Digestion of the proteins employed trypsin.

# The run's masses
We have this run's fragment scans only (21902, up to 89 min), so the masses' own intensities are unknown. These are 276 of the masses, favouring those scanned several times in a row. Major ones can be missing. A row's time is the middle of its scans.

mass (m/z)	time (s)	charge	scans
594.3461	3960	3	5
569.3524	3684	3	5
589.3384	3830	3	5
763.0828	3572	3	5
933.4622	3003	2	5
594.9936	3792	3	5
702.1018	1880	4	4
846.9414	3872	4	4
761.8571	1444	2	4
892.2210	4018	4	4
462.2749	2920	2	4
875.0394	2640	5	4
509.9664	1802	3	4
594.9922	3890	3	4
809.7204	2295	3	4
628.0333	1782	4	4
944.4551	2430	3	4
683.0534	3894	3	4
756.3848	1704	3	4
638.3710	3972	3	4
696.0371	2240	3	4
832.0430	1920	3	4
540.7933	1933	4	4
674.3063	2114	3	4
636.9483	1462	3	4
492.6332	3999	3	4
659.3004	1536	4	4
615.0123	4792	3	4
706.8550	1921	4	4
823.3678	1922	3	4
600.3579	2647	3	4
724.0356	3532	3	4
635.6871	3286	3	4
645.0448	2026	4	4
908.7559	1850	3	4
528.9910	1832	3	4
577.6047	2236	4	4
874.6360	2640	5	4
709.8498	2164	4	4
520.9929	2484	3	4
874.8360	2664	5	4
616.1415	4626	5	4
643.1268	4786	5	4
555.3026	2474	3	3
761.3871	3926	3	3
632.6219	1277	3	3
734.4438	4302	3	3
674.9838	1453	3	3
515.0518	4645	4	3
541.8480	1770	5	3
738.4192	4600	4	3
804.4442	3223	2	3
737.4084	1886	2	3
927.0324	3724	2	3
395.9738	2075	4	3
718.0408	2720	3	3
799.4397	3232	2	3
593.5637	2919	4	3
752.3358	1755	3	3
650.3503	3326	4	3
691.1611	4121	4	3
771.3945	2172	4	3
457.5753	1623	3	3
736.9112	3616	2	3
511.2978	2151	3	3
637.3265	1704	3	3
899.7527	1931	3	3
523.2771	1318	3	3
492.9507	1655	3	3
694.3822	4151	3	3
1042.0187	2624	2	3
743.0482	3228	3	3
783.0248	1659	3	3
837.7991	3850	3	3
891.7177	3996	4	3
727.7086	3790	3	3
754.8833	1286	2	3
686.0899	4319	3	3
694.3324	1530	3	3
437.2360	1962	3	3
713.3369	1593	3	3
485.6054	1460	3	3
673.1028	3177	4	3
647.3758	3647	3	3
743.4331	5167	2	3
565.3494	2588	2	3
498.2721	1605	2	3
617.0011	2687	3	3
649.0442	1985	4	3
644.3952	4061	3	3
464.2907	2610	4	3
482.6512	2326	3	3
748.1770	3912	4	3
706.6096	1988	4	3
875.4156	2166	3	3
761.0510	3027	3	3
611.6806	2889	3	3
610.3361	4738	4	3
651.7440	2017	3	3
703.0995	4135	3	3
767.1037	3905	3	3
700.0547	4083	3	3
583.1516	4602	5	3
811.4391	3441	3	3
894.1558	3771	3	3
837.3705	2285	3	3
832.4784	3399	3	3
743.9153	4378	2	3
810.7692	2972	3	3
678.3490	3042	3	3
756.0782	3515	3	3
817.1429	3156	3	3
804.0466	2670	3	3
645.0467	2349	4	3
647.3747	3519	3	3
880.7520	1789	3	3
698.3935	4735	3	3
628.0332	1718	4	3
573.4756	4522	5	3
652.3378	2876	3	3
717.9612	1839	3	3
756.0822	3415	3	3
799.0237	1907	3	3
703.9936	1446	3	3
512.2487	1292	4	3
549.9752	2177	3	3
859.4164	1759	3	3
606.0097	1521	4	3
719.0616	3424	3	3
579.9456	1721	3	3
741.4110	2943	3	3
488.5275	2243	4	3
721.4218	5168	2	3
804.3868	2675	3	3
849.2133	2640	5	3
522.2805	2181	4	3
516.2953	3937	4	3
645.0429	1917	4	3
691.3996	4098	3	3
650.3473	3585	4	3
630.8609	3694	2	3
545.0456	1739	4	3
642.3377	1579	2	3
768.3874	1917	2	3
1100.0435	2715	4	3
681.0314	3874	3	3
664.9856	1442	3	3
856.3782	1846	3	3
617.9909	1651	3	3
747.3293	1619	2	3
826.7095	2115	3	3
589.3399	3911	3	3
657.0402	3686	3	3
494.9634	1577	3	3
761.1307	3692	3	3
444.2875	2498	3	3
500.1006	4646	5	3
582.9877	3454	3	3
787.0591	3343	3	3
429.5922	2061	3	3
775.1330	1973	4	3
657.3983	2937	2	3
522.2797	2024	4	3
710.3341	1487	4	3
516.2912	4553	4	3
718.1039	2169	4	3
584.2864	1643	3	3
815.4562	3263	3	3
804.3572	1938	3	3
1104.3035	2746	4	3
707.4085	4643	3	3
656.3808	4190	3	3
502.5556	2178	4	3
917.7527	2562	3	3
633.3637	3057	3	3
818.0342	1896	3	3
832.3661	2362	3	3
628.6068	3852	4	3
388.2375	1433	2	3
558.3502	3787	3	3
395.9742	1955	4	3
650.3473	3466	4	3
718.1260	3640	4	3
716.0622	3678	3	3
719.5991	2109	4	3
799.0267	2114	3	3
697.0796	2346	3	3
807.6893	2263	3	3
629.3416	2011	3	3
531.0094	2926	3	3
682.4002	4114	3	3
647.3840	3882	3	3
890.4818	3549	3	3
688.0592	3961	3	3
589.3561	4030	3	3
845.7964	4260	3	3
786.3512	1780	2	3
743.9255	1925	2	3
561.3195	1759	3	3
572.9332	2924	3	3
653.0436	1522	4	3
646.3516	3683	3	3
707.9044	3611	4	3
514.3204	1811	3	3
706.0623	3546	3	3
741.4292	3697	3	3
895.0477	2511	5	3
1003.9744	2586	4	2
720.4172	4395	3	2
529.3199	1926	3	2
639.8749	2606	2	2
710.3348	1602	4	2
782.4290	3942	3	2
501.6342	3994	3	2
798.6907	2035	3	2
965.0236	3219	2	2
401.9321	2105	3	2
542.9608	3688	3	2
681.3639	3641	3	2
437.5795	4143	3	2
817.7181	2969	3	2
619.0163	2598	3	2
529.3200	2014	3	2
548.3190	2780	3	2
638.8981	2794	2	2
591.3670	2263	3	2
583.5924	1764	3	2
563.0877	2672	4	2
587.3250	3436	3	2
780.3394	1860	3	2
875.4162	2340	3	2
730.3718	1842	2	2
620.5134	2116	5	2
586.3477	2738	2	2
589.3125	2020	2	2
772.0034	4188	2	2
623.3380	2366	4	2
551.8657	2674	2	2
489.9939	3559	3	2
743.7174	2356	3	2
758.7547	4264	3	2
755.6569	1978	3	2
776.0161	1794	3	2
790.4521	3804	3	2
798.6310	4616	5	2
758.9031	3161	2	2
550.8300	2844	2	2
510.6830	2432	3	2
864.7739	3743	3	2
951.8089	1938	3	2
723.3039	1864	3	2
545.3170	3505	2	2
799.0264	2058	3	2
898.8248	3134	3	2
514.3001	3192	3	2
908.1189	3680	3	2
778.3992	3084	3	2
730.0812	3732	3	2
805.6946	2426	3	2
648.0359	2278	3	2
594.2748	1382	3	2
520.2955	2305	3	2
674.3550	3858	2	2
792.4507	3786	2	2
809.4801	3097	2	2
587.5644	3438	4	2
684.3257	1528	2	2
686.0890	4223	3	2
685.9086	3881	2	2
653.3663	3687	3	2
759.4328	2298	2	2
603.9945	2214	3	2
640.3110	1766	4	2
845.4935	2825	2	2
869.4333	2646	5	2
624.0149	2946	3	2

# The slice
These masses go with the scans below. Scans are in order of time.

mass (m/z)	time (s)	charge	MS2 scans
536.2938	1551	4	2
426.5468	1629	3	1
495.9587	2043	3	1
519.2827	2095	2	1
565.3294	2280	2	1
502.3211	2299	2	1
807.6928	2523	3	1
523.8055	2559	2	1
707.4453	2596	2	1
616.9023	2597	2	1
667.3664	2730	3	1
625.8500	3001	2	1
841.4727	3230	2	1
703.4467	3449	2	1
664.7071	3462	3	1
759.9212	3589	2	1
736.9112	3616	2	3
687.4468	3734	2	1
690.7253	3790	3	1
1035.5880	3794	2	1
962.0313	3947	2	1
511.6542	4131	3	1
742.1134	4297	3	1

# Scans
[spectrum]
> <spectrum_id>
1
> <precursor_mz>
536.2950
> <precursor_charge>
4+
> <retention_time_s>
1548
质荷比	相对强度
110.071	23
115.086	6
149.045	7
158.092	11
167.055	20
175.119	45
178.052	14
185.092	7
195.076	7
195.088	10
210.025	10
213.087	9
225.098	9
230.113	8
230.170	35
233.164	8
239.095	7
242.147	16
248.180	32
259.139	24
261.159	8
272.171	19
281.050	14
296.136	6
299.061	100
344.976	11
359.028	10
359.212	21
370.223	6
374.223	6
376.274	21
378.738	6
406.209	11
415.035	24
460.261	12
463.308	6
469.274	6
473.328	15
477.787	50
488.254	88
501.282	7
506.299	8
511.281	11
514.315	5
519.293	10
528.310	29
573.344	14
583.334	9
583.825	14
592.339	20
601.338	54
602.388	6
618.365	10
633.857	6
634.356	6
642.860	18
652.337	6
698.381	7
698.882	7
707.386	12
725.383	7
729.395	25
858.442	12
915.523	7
Marked peaks: 376.274 y1 +K[+229.1629] | 378.738 y4++ +HSR | 477.787 y6++ +PT | 528.310 y7++ +T | 592.339 y8++ +Q | 642.860 y9++ +T | 707.386 y10++ +E | 359.212 b1 +[+229.1629]-E | 488.254 b2 +E | 601.338 b3 +I | 729.395 b4 +Q | 858.442 b5 +E | 370.223 y4-NH3++ | 469.274 y6-NH3++ | 583.825 y8-NH3++ | 633.857 y9-H2O++ | 698.381 y10-H2O++ | 460.261 a2 | 573.344 a3 | 225.098 int(HS) | 230.113 int(TQ) | 110.071 Imm-H | 230.170 whole tag | 634.356 y9-H2O++ isotope | 698.882 y10-H2O++ isotope
Putative peptide: [+229.1629]-EEIQETQTPTHSRK[+229.1629]
Match confidence: 99%

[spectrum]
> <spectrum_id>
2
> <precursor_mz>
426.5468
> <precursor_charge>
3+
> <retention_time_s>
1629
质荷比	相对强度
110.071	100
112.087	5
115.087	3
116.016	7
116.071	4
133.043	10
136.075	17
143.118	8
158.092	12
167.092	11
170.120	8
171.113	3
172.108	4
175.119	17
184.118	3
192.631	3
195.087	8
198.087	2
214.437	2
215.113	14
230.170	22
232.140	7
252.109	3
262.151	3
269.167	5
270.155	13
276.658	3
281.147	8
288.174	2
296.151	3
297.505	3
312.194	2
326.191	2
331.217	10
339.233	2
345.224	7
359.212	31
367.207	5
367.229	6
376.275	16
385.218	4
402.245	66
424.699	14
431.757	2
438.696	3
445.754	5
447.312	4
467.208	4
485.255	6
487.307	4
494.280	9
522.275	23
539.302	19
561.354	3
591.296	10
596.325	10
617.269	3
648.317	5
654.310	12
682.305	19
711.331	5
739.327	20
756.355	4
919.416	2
Marked peaks: 175.119 y1 +R | 232.140 y2 +G | 345.224 y3 +I | 402.245 y4 +G | 539.302 y5 +H | 270.155 y5++ | 596.325 y6 +G | 756.355 y7 +C[+57.0215] | 919.416 y8 +Y | 359.212 b1 +[+229.1629]-E | 522.275 b2 +Y | 682.305 b3 +C[+57.0215] | 739.327 b4 +G | 438.696 b5++ +H | 467.208 b6++ +G | 158.092 y1-NH3 | 215.113 y2-NH3 | 385.218 y4-NH3 | 331.217 a1 | 494.280 a2 | 654.310 a3 | 711.331 a4 | 143.118 int(GI-CO) | 167.092 int(GH-CO) | 171.113 int(GI) | 195.087 int(GH) | 252.109 int(GHG) | 110.071 Imm-H | 112.087 Imm-R-NH3 | 133.043 Imm-C(cam) | 136.075 Imm-Y | 230.170 whole tag
Putative peptide: [+229.1629]-EYC[+57.0215]GHGIGR
Match confidence: 99%

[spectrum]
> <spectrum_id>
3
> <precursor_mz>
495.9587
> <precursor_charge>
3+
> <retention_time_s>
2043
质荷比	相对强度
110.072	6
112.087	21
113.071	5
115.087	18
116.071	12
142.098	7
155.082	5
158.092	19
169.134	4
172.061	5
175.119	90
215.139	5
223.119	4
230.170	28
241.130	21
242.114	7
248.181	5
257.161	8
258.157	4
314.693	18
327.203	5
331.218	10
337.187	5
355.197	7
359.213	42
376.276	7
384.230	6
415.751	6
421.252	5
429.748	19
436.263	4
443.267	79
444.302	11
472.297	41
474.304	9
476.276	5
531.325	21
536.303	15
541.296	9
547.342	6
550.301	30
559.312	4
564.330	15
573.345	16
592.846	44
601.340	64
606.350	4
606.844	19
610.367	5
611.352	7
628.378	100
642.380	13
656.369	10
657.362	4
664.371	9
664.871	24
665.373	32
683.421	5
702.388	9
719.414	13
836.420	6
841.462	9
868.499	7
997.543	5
Marked peaks: 175.119 y1 +R | 474.304 y4 +SIV | 531.325 y5 +G | 628.378 y6 +P | 314.693 y6++ | 443.267 y8++ +TR | 564.330 y10++ +IE | 359.213 b1 +[+229.1629]-E | 472.297 b2 +I | 601.340 b3 +E | 702.388 b4 +T | 429.748 b5++ +R | 550.301 b8++ +PGS | 606.844 b9++ +I | 158.092 y1-NH3 | 257.161 y2-NH3 | 610.367 y6-H2O | 611.352 y6-NH3 | 384.230 y7-NH3++ | 868.499 y8-NH3 | 997.543 y9-NH3 | 841.462 b5-NH3 | 541.296 b8-H2O++ | 331.218 a1 | 444.302 a2 | 573.345 a3 | 155.082 int(PG) | 242.114 int(PGS) | 258.157 int(TR) | 355.197 int(PGSI) | 112.087 Imm-R-NH3 | 230.170 whole tag
Putative peptide: [+229.1629]-EIETRPGSIVR
Match confidence: 99%

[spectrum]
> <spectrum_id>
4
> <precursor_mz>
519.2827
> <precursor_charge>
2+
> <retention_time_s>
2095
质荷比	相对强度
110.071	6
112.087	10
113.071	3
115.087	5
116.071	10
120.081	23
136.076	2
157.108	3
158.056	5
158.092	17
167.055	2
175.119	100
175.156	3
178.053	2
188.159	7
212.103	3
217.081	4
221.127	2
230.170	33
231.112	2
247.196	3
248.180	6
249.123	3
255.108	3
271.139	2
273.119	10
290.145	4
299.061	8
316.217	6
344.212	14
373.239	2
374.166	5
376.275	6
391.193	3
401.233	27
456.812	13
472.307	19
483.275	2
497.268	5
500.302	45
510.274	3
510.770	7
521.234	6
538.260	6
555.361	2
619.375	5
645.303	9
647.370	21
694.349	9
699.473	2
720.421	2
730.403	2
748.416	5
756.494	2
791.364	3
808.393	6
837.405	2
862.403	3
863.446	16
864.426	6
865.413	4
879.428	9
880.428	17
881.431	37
Marked peaks: 175.119 y1 +R | 290.145 y2 +D | 391.193 y3 +T | 538.260 y4 +F | 694.349 y6 +GV | 344.212 b1 +[+229.1629]-N | 401.233 b2 +G | 500.302 b3 +V | 647.370 b4 +F | 748.416 b5 +T | 863.446 b6 +D | 157.108 y1-H2O | 158.092 y1-NH3 | 273.119 y2-NH3 | 374.166 y3-NH3 | 521.234 y4-NH3 | 483.275 b3-NH3 | 730.403 b5-H2O | 316.217 a1 | 373.239 a2 | 472.307 a3 | 619.375 a4 | 720.421 a5 | 510.274 prec-H2O++ | 510.770 prec-NH3++ | 217.081 int(TD) | 221.127 int(FT-CO) | 231.112 int(FT-H2O) | 249.123 int(FT) | 112.087 Imm-R-NH3 | 120.081 Imm-F | 230.170 whole tag
Putative peptide: [+229.1629]-NGVFTDR
Match confidence: 99%

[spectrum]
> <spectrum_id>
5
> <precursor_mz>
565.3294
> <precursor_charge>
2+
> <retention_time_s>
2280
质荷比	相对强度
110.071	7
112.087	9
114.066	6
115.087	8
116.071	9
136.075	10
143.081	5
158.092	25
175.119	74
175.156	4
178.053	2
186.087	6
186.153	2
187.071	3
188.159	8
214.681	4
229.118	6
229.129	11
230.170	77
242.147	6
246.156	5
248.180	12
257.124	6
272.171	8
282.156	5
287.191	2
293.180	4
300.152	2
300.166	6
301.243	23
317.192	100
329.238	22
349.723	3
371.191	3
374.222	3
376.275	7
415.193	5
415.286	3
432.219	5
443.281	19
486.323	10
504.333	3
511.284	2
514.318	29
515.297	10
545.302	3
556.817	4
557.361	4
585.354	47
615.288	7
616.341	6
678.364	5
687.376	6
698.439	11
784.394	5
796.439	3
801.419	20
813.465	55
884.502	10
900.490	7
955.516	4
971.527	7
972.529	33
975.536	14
Marked peaks: 175.119 y1 +R | 246.156 y2 +A | 317.192 y3 +A | 432.219 y4 +D | 545.302 y5 +L | 616.341 y6 +A | 687.376 y7 +A | 801.419 y8 +N | 329.238 b1 +[+229.1629]-V | 443.281 b2 +N | 514.318 b3 +A | 585.354 b4 +A | 698.439 b5 +L | 813.465 b6 +D | 884.502 b7 +A | 158.092 y1-NH3 | 229.129 y2-NH3 | 300.166 y3-NH3 | 415.193 y4-NH3 | 784.394 y8-NH3 | 796.439 b6-NH3 | 301.243 a1 | 415.286 a2 | 486.323 a3 | 557.361 a4 | 556.817 prec-NH3++ | 115.087 int(AA-CO) | 143.081 int(AA) | 186.087 int(NA) | 187.071 int(DA) | 229.118 int(LD) | 257.124 int(NAA) | 300.152 int(ALD) | 371.191 int(AALD) | 112.087 Imm-R-NH3 | 230.170 whole tag
Putative peptide: [+229.1629]-VNAALDAAR
Match confidence: 99%

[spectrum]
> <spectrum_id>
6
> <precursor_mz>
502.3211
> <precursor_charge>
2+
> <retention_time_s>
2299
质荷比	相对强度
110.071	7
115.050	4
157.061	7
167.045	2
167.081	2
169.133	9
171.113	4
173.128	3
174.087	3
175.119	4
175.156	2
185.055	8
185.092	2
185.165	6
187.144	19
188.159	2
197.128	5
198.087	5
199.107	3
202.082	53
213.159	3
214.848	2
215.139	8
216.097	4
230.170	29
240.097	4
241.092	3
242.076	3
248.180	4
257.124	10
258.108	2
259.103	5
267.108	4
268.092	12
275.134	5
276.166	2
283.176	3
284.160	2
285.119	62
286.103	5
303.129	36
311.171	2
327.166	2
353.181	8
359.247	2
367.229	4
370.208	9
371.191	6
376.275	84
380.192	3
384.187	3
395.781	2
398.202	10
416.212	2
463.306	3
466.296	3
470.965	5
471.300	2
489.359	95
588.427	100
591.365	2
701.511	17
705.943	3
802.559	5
Marked peaks: 376.275 y1 +K[+229.1629] | 489.359 y2 +L | 588.427 y3 +V | 701.511 y4 +I | 802.559 y5 +T | 202.082 b2 +SN | 303.129 b3 +T | 416.212 b4 +I | 359.247 y1-NH3 | 185.055 b2-NH3 | 285.119 b3-H2O | 286.103 b3-NH3 | 398.202 b4-H2O | 174.087 a2 | 275.134 a3 | 185.165 int(IV-CO) | 187.144 int(TI-CO) | 197.128 int(TI-H2O) | 198.087 int(NT-H2O) | 213.159 int(IV) | 215.139 int(TI) | 216.097 int(NT) | 230.170 whole tag
Putative peptide: SNTIVLK[+229.1629]
Match confidence: 98%

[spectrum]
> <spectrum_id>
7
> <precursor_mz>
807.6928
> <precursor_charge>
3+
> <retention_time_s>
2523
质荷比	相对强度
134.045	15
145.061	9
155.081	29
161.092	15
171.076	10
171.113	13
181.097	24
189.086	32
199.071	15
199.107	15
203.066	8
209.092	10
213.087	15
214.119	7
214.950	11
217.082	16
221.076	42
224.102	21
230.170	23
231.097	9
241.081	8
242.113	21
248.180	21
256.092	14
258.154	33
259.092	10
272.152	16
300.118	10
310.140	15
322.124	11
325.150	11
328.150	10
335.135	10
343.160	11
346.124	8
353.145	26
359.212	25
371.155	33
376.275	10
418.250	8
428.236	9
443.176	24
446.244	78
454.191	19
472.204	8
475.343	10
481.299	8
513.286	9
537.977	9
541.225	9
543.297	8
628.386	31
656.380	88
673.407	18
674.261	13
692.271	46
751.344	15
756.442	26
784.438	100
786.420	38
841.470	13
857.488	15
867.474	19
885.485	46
Marked peaks: 134.045 y1 +D | 221.076 y2 +S | 322.124 y3 +T | 692.271 y7 | 359.212 b1 +[+229.1629]-E | 446.244 b2 +S | 543.297 b3 +P | 656.380 b4 +L | 784.438 b5 +Q | 885.485 b6 +T | 203.066 y2-H2O | 674.261 y7-H2O | 428.236 b2-H2O | 867.474 b6-H2O | 418.250 a2 | 628.386 a4 | 756.442 a5 | 857.488 a6 | 224.102 int(PGS-H2O) | 242.113 int(PGS) | 310.140 int(PTE-H2O) | 328.150 int(PTE) | 346.124 int(TED) | 371.155 int(EPGS) | 443.176 int(PTED) | 472.204 int(PGSET) | 230.170 whole tag
Putative peptide: [+229.1629]-ESPLQTPTEDGSEEPGSETSD
Match confidence: 99%

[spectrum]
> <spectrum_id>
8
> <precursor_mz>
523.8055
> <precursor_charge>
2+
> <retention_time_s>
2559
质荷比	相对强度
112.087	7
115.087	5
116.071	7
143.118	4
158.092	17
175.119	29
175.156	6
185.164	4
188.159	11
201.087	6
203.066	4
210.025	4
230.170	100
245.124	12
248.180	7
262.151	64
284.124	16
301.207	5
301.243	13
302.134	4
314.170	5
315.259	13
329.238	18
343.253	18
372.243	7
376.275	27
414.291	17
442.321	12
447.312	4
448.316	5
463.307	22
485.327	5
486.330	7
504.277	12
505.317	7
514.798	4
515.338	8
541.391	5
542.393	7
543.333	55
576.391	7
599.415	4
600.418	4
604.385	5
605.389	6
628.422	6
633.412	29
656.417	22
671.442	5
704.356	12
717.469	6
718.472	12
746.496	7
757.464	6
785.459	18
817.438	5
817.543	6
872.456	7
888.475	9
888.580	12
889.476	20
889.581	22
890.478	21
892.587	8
Marked peaks: 175.119 y1 +R | 262.151 y2 +S | 504.277 y4 +LE | 704.356 y6 +AE | 343.253 b1 +[+229.1629]-L | 414.291 b2 +A | 543.333 b3 +E | 656.417 b4 +L | 785.459 b5 +E | 158.092 y1-NH3 | 245.124 y2-NH3 | 315.259 a1 | 515.338 a3 | 628.422 a4 | 757.464 a5 | 514.798 prec-H2O++ | 314.170 int(AEL) | 112.087 Imm-R-NH3 | 230.170 whole tag
Putative peptide: [+229.1629]-LAELESR
Match confidence: 95%

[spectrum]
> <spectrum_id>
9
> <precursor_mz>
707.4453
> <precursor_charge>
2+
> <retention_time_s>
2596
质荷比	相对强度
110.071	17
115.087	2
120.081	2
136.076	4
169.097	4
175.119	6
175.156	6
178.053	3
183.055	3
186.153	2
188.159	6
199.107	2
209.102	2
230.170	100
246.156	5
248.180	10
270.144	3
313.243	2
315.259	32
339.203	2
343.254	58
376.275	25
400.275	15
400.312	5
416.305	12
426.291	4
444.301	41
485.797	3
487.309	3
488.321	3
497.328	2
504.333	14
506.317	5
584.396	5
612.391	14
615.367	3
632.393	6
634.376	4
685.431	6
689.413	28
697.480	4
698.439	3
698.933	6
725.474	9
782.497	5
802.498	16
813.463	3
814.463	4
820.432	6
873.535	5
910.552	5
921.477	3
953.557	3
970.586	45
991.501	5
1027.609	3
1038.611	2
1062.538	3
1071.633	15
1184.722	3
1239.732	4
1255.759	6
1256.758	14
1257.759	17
Marked peaks: 376.275 y1 +K[+229.1629] | 504.333 y2 +Q | 632.393 y3 +Q | 689.413 y4 +G | 802.498 y5 +L | 873.535 y6 +A | 970.586 y7 +P | 485.797 y7++ | 1071.633 y8 +T | 343.254 b1 +[+229.1629]-L | 444.301 b2 +T | 612.391 b4 +PA | 725.474 b5 +L | 782.497 b6 +G | 910.552 b7 +Q | 1038.611 b8 +Q | 487.309 y2-NH3 | 615.367 y3-NH3 | 953.557 y7-NH3 | 426.291 b2-H2O | 315.259 a1 | 416.305 a2 | 584.396 a4 | 697.480 a5 | 698.439 prec-H2O++ | 698.933 prec-NH3++ | 169.097 int(PA) | 199.107 int(TP) | 270.144 int(TPA) | 339.203 int(PALG) | 230.170 whole tag
Putative peptide: [+229.1629]-LTPALGQQK[+229.1629]
Match confidence: 99%

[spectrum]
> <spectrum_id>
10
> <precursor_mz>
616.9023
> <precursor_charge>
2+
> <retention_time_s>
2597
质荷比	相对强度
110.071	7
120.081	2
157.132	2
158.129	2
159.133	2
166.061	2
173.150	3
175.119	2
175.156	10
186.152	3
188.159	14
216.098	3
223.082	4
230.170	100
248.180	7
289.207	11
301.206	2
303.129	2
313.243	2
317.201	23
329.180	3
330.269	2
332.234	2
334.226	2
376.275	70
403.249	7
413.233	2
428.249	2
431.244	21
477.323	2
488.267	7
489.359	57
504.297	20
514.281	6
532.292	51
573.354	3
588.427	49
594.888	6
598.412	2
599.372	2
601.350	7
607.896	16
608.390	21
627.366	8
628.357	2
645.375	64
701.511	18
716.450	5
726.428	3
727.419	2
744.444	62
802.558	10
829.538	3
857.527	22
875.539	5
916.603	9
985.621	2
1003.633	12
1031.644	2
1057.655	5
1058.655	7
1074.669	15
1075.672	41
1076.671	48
Compared with scan 6, this peptide measures about 229.16 Da heavier. Recurring here: that scan's y1, y2, y3, y4 and y5. Moved by the same mass: that scan's b2 to 431.244, b3 to 532.292, b4 to 645.375.
Marked peaks: 376.275 y1 +K[+229.1629] | 489.359 y2 +L | 588.427 y3 +V | 701.511 y4 +I | 802.558 y5 +T | 916.603 y6 +N | 317.201 b1 +[+229.1629]-S | 431.244 b2 +N | 532.292 b3 +T | 645.375 b4 +I | 744.444 b5 +V | 857.527 b6 +L | 413.233 b2-H2O | 514.281 b3-H2O | 627.366 b4-H2O | 726.428 b5-H2O | 727.419 b5-NH3 | 289.207 a1 | 403.249 a2 | 504.297 a3 | 716.450 a5 | 829.538 a6 | 607.896 prec-H2O++ | 608.390 prec-NH3++ | 216.098 int(NT) | 329.180 int(NTI) | 428.249 int(NTIV) | 230.170 whole tag
Putative peptide: [+229.1629]-SNTIVLK[+229.1629]
Match confidence: 99%

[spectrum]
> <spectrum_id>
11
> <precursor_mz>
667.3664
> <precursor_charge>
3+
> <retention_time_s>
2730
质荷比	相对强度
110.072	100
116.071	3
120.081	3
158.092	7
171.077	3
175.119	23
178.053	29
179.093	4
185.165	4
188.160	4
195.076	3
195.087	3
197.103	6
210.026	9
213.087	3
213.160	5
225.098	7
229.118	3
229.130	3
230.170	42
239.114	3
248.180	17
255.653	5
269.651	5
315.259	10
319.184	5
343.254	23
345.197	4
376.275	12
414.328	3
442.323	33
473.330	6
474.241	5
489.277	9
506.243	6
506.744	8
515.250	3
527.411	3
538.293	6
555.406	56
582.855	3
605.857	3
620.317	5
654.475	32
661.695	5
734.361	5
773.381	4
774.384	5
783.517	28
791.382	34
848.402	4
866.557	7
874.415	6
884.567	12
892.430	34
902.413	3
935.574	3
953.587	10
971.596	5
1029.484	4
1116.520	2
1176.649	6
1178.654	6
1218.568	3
Marked peaks: 175.119 y1 +R | 489.277 y5 | 620.317 y6 +M | 734.361 y7 +N | 791.382 y8 +G | 892.430 y9 +T | 1029.484 y10 +H | 515.250 y10++ | 1116.520 y11 +S | 343.254 b1 +[+229.1629]-I | 442.323 b2 +V | 555.406 b3 +L | 654.475 b4 +V | 783.517 b5 +E | 884.567 b6 +T | 971.596 b7 +S | 158.092 y1-NH3 | 229.130 y2-NH3 | 874.415 y9-H2O | 506.243 y10-H2O++ | 866.557 b6-H2O | 953.587 b7-H2O | 315.259 a1 | 414.328 a2 | 527.411 a3 | 661.695 prec-NH3+++ | 185.165 int(VL-CO) | 197.103 int(SH-CO) | 213.160 int(VL) | 225.098 int(SH) | 229.118 int(VE) | 239.114 int(HT) | 110.072 Imm-H | 230.170 whole tag
Putative peptide: [+229.1629]-IVLVETSHTGNMGSVAR
Match confidence: 99%

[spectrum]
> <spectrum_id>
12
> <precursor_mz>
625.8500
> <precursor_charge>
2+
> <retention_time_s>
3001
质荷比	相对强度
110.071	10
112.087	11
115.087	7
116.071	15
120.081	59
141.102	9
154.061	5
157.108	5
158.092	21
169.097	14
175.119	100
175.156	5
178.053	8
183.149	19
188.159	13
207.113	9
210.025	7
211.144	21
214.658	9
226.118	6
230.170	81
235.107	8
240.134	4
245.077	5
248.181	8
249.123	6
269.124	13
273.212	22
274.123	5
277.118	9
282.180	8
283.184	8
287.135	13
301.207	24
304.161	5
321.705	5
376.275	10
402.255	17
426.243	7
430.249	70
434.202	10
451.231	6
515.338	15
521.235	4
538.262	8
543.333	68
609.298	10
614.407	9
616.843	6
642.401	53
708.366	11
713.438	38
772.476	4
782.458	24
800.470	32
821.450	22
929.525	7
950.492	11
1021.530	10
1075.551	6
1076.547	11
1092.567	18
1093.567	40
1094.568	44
Marked peaks: 175.119 y1 +R | 304.161 y2 +E | 451.231 y3 +F | 538.262 y4 +S | 609.298 y5 +A | 708.366 y6 +V | 821.450 y7 +I | 950.492 y8 +E | 301.207 b1 +[+229.1629]-A | 430.249 b2 +E | 543.333 b3 +I | 642.401 b4 +V | 713.438 b5 +A | 800.470 b6 +S | 157.108 y1-H2O | 158.092 y1-NH3 | 287.135 y2-NH3 | 434.202 y3-NH3 | 521.235 y4-NH3 | 782.458 b6-H2O | 929.525 b7-H2O | 273.212 a1 | 402.255 a2 | 515.338 a3 | 614.407 a4 | 772.476 a6 | 616.843 prec-H2O++ | 207.113 int(SF-CO) | 235.107 int(SF) | 249.123 int(FE-CO) | 277.118 int(FE) | 112.087 Imm-R-NH3 | 120.081 Imm-F | 230.170 whole tag
Putative peptide: [+229.1629]-AEIVASFER
Match confidence: 99%

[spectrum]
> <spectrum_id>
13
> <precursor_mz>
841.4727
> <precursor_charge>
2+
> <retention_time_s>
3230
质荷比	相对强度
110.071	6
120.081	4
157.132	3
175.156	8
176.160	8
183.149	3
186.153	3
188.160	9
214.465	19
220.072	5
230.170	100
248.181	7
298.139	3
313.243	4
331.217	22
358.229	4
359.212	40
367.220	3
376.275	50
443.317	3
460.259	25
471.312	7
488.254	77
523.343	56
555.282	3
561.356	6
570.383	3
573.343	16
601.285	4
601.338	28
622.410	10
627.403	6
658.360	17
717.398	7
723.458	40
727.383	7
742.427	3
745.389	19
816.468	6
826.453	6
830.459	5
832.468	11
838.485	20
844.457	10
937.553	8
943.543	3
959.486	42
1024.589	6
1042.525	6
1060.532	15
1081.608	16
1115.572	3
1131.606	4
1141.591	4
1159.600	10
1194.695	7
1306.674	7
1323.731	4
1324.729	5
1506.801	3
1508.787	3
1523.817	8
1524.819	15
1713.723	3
Marked peaks: 376.275 y1 +K[+229.1629] | 523.343 y2 +F | 622.410 y3 +V | 723.458 y4 +T | 838.485 y5 +D | 937.553 y6 +V | 1024.589 y7 +S | 1081.608 y8 +G | 1194.695 y9 +I | 1323.731 y10 +E | 359.212 b1 +[+229.1629]-E | 488.254 b2 +E | 601.338 b3 +I | 658.360 b4 +G | 745.389 b5 +S | 844.457 b6 +V | 959.486 b7 +D | 1060.532 b8 +T | 1159.600 b9 +V | 1306.674 b10 +F | 727.383 b5-H2O | 826.453 b6-H2O | 1042.525 b8-H2O | 1141.591 b9-H2O | 331.217 a1 | 460.259 a2 | 573.343 a3 | 717.398 a5 | 816.468 a6 | 1131.606 a9 | 832.468 prec-H2O++ | 120.081 Imm-F | 230.170 whole tag | 1324.729 y10 isotope
Putative peptide: [+229.1629]-EEIGSVDTVFK[+229.1629]
Match confidence: 99%

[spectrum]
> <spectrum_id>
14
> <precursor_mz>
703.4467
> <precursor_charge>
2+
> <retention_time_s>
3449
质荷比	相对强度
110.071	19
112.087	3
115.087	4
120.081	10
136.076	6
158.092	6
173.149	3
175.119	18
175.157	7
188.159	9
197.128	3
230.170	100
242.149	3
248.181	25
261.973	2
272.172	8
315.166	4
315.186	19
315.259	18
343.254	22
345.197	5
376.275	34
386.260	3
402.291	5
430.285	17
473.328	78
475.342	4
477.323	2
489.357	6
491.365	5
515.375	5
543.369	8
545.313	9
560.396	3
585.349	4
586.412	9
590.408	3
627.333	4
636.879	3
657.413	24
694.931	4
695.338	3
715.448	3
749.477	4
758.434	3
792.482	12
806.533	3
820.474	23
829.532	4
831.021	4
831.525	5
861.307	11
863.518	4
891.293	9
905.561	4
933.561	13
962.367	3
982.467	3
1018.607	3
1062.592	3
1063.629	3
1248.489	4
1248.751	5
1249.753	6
Marked peaks: 376.275 y1 +K[+229.1629] | 473.328 y2 +P | 586.412 y3 +L | 749.477 y4 +Y | 863.518 y5 +N | 1063.629 y7 +SL | 343.254 b1 +[+229.1629]-L | 430.285 b2 +S | 543.369 b3 +L | 657.413 b4 +N | 820.474 b5 +Y | 933.561 b6 +L | 315.259 a1 | 402.291 a2 | 515.375 a3 | 792.482 a5 | 905.561 a6 | 694.931 prec-NH3++ | 315.166 int(SLN) | 136.076 Imm-Y | 230.170 whole tag
Putative peptide: [+229.1629]-LSLNYLPK[+229.1629]
Match confidence: 99%

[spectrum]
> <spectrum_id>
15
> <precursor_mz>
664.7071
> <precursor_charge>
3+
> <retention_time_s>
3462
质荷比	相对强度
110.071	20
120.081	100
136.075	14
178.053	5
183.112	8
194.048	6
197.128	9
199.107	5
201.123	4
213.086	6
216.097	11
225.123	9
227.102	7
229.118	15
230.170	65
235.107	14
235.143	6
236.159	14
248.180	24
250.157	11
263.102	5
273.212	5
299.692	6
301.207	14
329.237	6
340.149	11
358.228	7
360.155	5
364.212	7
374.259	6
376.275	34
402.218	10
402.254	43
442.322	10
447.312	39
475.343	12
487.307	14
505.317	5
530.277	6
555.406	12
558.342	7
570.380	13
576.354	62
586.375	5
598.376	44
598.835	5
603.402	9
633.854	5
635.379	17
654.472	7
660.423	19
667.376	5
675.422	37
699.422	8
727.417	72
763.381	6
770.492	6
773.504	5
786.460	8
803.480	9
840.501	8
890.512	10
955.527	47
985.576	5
Marked peaks: 447.312 y2 +K[+229.1629]A | 576.354 y3 +E | 675.422 y4 +V | 803.480 y5 +Q | 890.512 y6 +S | 301.207 b1 +[+229.1629]-A | 402.254 b2 +T | 598.376 b4 +PV | 727.417 b5 +E | 840.501 b6 +L | 955.527 b7 +D | 558.342 y3-H2O | 786.460 y5-NH3 | 273.212 a1 | 374.259 a2 | 570.380 a4 | 699.422 a5 | 197.128 int(PV) | 199.107 int(TP) | 201.123 int(VE-CO) | 216.097 int(SQ) | 229.118 int(VE) | 235.107 int(FS) | 263.102 int(DF) | 487.307 int(EK[+229.1629]) | 586.375 int(VEK[+229.1629]) | 120.081 Imm-F | 230.170 whole tag
Putative peptide: [+229.1629]-ATPVELDFSQVEK[+229.1629]A
Match confidence: 99%

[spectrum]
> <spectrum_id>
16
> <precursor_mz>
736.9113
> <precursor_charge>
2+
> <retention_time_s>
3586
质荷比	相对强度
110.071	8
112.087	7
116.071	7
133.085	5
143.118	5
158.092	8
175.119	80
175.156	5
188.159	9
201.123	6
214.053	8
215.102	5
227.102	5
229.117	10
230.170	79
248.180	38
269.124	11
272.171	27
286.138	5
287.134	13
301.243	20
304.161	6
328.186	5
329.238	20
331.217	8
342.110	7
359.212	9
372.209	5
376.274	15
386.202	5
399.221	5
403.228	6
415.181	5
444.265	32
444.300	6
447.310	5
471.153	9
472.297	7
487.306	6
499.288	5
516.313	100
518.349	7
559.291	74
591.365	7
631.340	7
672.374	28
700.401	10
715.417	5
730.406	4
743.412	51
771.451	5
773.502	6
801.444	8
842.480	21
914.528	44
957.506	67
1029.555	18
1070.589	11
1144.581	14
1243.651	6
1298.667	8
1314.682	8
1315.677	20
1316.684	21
Marked peaks: 175.119 y1 +R | 304.161 y2 +E | 403.228 y3 +V | 516.313 y4 +L | 631.340 y5 +D | 730.406 y6 +V | 801.444 y7 +A | 914.528 y8 +L | 1029.555 y9 +D | 1144.581 y10 +D | 329.238 b1 +[+229.1629]-V | 444.265 b2 +D | 559.291 b3 +D | 672.374 b4 +L | 743.412 b5 +A | 842.480 b6 +V | 957.506 b7 +D | 1070.589 b8 +L | 158.092 y1-NH3 | 287.134 y2-NH3 | 386.202 y3-NH3 | 499.288 y4-NH3 | 301.243 a1 | 715.417 a5 | 201.123 int(DL-CO) | 215.102 int(VD) | 229.117 int(DL) | 286.138 int(AVD) | 328.186 int(VDL) | 399.221 int(DLAV) | 415.181 int(DDLA) | 112.087 Imm-R-NH3 | 230.170 whole tag
Putative peptide: [+229.1629]-VDDLAVDLVER
Match confidence: 99%

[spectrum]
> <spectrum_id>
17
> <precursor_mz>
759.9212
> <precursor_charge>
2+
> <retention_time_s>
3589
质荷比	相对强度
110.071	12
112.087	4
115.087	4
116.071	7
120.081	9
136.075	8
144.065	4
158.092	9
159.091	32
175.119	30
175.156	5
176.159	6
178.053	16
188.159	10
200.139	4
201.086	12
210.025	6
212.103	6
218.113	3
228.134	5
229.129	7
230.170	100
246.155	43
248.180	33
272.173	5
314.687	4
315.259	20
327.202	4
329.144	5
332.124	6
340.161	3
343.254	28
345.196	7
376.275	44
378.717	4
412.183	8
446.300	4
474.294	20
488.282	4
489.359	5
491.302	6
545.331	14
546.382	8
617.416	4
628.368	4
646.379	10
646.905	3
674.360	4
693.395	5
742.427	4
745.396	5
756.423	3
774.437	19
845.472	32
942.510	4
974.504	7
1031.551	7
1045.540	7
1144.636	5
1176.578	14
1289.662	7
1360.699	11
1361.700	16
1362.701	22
Marked peaks: 175.119 y1 +R | 246.155 y2 +A | 488.282 y4 +LE | 674.360 y5 +W | 745.396 y6 +A | 974.504 y8 +TQ | 1045.540 y9 +A | 1176.578 y10 +M | 343.254 b1 +[+229.1629]-L | 474.294 b2 +M | 545.331 b3 +A | 646.379 b4 +T | 774.437 b5 +Q | 845.472 b6 +A | 1031.551 b7 +W | 1144.636 b8 +L | 158.092 y1-NH3 | 229.129 y2-NH3 | 628.368 b4-H2O | 756.423 b5-H2O | 315.259 a1 | 446.300 a2 | 201.086 int(EA) | 112.087 Imm-R-NH3 | 159.091 Imm-W | 230.170 whole tag
Putative peptide: [+229.1629]-LMATQAWLEAR
Match confidence: 99%

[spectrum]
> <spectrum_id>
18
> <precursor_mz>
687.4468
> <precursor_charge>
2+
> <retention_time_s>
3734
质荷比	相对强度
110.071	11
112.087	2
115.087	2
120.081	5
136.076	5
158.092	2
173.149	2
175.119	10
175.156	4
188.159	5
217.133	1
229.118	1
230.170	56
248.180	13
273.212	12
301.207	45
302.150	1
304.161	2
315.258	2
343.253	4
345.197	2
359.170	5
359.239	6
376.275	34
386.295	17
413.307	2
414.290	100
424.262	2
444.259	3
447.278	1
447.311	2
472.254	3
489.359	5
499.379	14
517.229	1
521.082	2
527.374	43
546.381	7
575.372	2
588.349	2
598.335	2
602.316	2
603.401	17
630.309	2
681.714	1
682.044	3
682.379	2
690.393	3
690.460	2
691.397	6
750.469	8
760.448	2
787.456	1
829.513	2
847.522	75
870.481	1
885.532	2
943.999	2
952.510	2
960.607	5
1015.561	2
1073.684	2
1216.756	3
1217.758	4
Marked peaks: 376.275 y1 +K[+229.1629] | 489.359 y2 +I | 546.381 y3 +G | 603.401 y4 +G | 750.469 y5 +F | 847.522 y6 +P | 424.262 y6++ | 960.607 y7 +I | 1073.684 y8 +L | 301.207 b1 +[+229.1629]-A | 414.290 b2 +L | 527.374 b3 +I | 885.532 b7 | 273.212 a1 | 386.295 a2 | 499.379 a3 | 302.150 int(PFG) | 359.170 int(PFGG) | 472.254 int(PFGGI) | 120.081 Imm-F | 230.170 whole tag
Putative peptide: [+229.1629]-ALIPFGGIK[+229.1629]
Match confidence: 50%
Close rivals: [+229.1629]-AIIPFGGIK[+229.1629], probability 50%
These differ only by I and L, which have the same mass.

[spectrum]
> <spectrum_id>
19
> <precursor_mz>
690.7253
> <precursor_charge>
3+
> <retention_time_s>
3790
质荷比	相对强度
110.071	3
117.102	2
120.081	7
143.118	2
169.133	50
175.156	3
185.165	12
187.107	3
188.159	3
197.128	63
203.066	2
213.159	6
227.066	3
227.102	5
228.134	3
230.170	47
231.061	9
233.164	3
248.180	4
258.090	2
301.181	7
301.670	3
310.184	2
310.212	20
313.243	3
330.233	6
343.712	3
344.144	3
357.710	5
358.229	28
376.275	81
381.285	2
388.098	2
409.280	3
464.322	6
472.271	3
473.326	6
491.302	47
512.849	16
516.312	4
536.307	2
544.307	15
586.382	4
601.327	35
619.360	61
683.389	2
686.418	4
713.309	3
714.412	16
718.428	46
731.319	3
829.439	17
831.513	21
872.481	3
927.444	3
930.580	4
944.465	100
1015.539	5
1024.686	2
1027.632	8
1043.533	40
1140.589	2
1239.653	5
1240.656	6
Marked peaks: 376.275 y1 +K[+229.1629] | 491.302 y2 +D | 619.360 y3 +Q | 310.184 y3++ | 718.428 y4 +V | 831.513 y5 +I | 930.580 y6 +V | 1027.632 y7 +P | 358.229 b1 +[+229.1629]-Q | 544.307 b2 +W | 601.327 b3 +G | 714.412 b4 +I | 829.439 b5 +D | 944.465 b6 +D | 1043.533 b7 +V | 1140.589 b8 +P | 1239.653 b9 +V | 301.181 y3-H2O++ | 301.670 y3-NH3++ | 927.444 b6-NH3 | 330.233 a1 | 516.312 a2 | 686.418 a4 | 1015.539 a7 | 169.133 int(VP-CO) | 185.165 int(VI-CO) | 197.128 int(VP) | 203.066 int(DD-CO) | 213.159 int(VI) | 228.134 int(VQ) | 231.061 int(DD) | 310.212 int(PVI) | 344.144 int(IDD) | 409.280 int(VPVI) | 230.170 whole tag | 1240.656 b9 isotope
Putative peptide: [+229.1629]-QWGIDDVPVIVQDK[+229.1629]
Match confidence: 99%

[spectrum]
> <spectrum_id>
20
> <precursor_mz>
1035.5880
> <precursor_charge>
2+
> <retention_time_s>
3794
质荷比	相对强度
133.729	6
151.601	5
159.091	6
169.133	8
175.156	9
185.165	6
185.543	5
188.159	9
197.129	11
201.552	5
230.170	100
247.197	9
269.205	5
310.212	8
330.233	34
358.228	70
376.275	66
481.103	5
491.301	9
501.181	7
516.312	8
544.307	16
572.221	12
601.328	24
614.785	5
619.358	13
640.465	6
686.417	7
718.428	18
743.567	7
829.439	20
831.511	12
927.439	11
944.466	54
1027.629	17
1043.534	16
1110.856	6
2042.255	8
Same neutral mass as scan 19, in a different charge state and at about the same time. Shared peaks include scan 19's b6, b7, y1, y2, y3, y4, y5 and y7.
Marked peaks: 376.275 y1 +K[+229.1629] | 491.301 y2 +D | 619.358 y3 +Q | 718.428 y4 +V | 831.511 y5 +I | 1027.629 y7 +PV | 358.228 b1 +[+229.1629]-Q | 544.307 b2 +W | 601.328 b3 +G | 829.439 b5 +ID | 944.466 b6 +D | 1043.534 b7 +V | 927.439 b6-NH3 | 330.233 a1 | 516.312 a2 | 169.133 int(VP-CO) | 197.129 int(VP) | 310.212 int(PVI) | 159.091 Imm-W | 230.170 whole tag
Putative peptide: [+229.1629]-QWGIDDVPVIVQDK[+229.1629]
Match confidence: 99%

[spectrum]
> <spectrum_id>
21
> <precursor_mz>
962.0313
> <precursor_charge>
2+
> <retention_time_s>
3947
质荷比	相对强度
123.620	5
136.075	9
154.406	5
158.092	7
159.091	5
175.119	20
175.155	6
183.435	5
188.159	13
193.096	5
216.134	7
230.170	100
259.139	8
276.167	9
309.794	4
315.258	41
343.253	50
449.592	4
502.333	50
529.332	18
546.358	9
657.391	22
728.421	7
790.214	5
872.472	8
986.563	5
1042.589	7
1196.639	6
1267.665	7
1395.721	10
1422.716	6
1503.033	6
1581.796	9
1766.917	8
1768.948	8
Marked peaks: 175.119 y1 +R | 276.167 y2 +T | 502.333 y4 +LI | 343.253 b1 +[+229.1629]-L | 529.332 b2 +W | 657.391 b3 +Q | 728.421 b4 +A | 872.472 b6 +SG | 1042.589 b8 +LG | 158.092 y1-NH3 | 259.139 y2-NH3 | 315.258 a1 | 136.075 Imm-Y | 159.091 Imm-W | 230.170 whole tag
Putative peptide: [+229.1629]-LWQASGLGYTDLITR
Match confidence: 99%

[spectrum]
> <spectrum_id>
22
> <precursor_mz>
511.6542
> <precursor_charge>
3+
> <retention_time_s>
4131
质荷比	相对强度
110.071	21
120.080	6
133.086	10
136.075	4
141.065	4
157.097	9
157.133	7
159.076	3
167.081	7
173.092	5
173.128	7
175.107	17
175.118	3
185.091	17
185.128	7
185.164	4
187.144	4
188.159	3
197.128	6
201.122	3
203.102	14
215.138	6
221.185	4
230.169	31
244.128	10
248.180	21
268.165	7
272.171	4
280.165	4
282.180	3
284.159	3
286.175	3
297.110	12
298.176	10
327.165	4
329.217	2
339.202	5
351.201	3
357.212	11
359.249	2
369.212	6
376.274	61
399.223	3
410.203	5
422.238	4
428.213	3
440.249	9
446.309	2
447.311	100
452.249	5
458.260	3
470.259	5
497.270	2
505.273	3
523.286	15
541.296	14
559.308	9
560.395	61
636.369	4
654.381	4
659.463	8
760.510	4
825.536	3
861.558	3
Marked peaks: 376.274 y1 +K[+229.1629] | 447.311 y2 +A | 560.395 y3 +L | 659.463 y4 +V | 760.510 y5 +T | 861.558 y6 +T | 203.102 b2 +TT | 559.308 b6 | 359.249 y1-NH3 | 185.091 b2-H2O | 298.176 b3-H2O | 399.223 b4-H2O | 470.259 b5-H2O | 541.296 b6-H2O | 654.381 b7-H2O | 175.107 a2 | 157.133 int(AI-CO) | 173.092 int(TA) | 173.128 int(TV-CO) | 185.128 int(AI) | 187.144 int(TL-CO) | 197.128 int(TL-H2O) | 201.122 int(TV) | 215.138 int(TL) | 244.128 int(TAA) | 268.165 int(LTA-H2O) | 286.175 int(LTA) | 357.212 int(LTAA) | 230.169 whole tag
Putative peptide: TTLTAAITTVLAK[+229.1629]
Match confidence: 99%

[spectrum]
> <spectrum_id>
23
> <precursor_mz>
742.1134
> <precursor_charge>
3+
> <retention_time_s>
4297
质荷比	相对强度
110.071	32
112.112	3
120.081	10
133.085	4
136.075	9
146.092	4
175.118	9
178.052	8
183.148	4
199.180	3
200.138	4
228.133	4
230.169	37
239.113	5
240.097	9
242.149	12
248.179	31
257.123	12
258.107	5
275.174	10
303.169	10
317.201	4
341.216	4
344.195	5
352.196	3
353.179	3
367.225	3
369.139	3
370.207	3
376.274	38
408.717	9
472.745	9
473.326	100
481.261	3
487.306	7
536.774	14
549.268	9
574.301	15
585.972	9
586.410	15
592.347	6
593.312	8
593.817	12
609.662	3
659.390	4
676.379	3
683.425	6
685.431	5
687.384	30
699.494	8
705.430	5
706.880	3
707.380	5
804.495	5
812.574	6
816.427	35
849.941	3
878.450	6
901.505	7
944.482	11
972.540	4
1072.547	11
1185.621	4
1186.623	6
Marked peaks: 376.274 y1 +K[+229.1629] | 473.326 y2 +P | 586.410 y3 +L | 699.494 y4 +L | 812.574 y5 +L | 317.201 b1 +[+229.1629]-S | 574.301 b3 +EQ | 687.384 b4 +L | 816.427 b5 +E | 944.482 b6 +Q | 1072.547 b7 +Q | 1185.621 b8 +L | 659.390 a4 | 200.138 int(QV-CO) | 228.133 int(QV) | 240.097 int(EQ-H2O) | 242.149 int(QL) | 257.123 int(QQ) | 258.107 int(EQ) | 341.216 int(LQV) | 370.207 int(QQL) | 230.169 whole tag
Putative peptide: [+229.1629]-SEQLEQQLQVLLLPK[+229.1629]
Match confidence: 99%

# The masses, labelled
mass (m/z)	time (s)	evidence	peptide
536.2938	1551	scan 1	[+229.1629]-EEIQETQTPTHSRK[+229.1629]
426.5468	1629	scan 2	[+229.1629]-EYC[+57.0215]GHGIGR
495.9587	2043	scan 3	[+229.1629]-EIETRPGSIVR
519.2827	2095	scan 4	[+229.1629]-NGVFTDR
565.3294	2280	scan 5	[+229.1629]-VNAALDAAR
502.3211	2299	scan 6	SNTIVLK[+229.1629]
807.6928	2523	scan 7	[+229.1629]-ESPLQTPTEDGSEEPGSETSD
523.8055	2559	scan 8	[+229.1629]-LAELESR
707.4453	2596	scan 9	[+229.1629]-LTPALGQQK[+229.1629]
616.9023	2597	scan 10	[+229.1629]-SNTIVLK[+229.1629]
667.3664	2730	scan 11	[+229.1629]-IVLVETSHTGNMGSVAR
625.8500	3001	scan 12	[+229.1629]-AEIVASFER
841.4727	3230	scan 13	[+229.1629]-EEIGSVDTVFK[+229.1629]
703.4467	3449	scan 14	[+229.1629]-LSLNYLPK[+229.1629]
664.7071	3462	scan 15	[+229.1629]-ATPVELDFSQVEK[+229.1629]A
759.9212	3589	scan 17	[+229.1629]-LMATQAWLEAR
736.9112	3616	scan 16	[+229.1629]-VDDLAVDLVER
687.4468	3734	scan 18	[+229.1629]-ALIPFGGIK[+229.1629] (I or L uncertain)
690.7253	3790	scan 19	[+229.1629]-QWGIDDVPVIVQDK[+229.1629]
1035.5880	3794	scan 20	[+229.1629]-QWGIDDVPVIVQDK[+229.1629]
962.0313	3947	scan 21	[+229.1629]-LWQASGLGYTDLITR
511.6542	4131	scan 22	TTLTAAITTVLAK[+229.1629]
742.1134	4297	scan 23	[+229.1629]-SEQLEQQLQVLLLPK[+229.1629]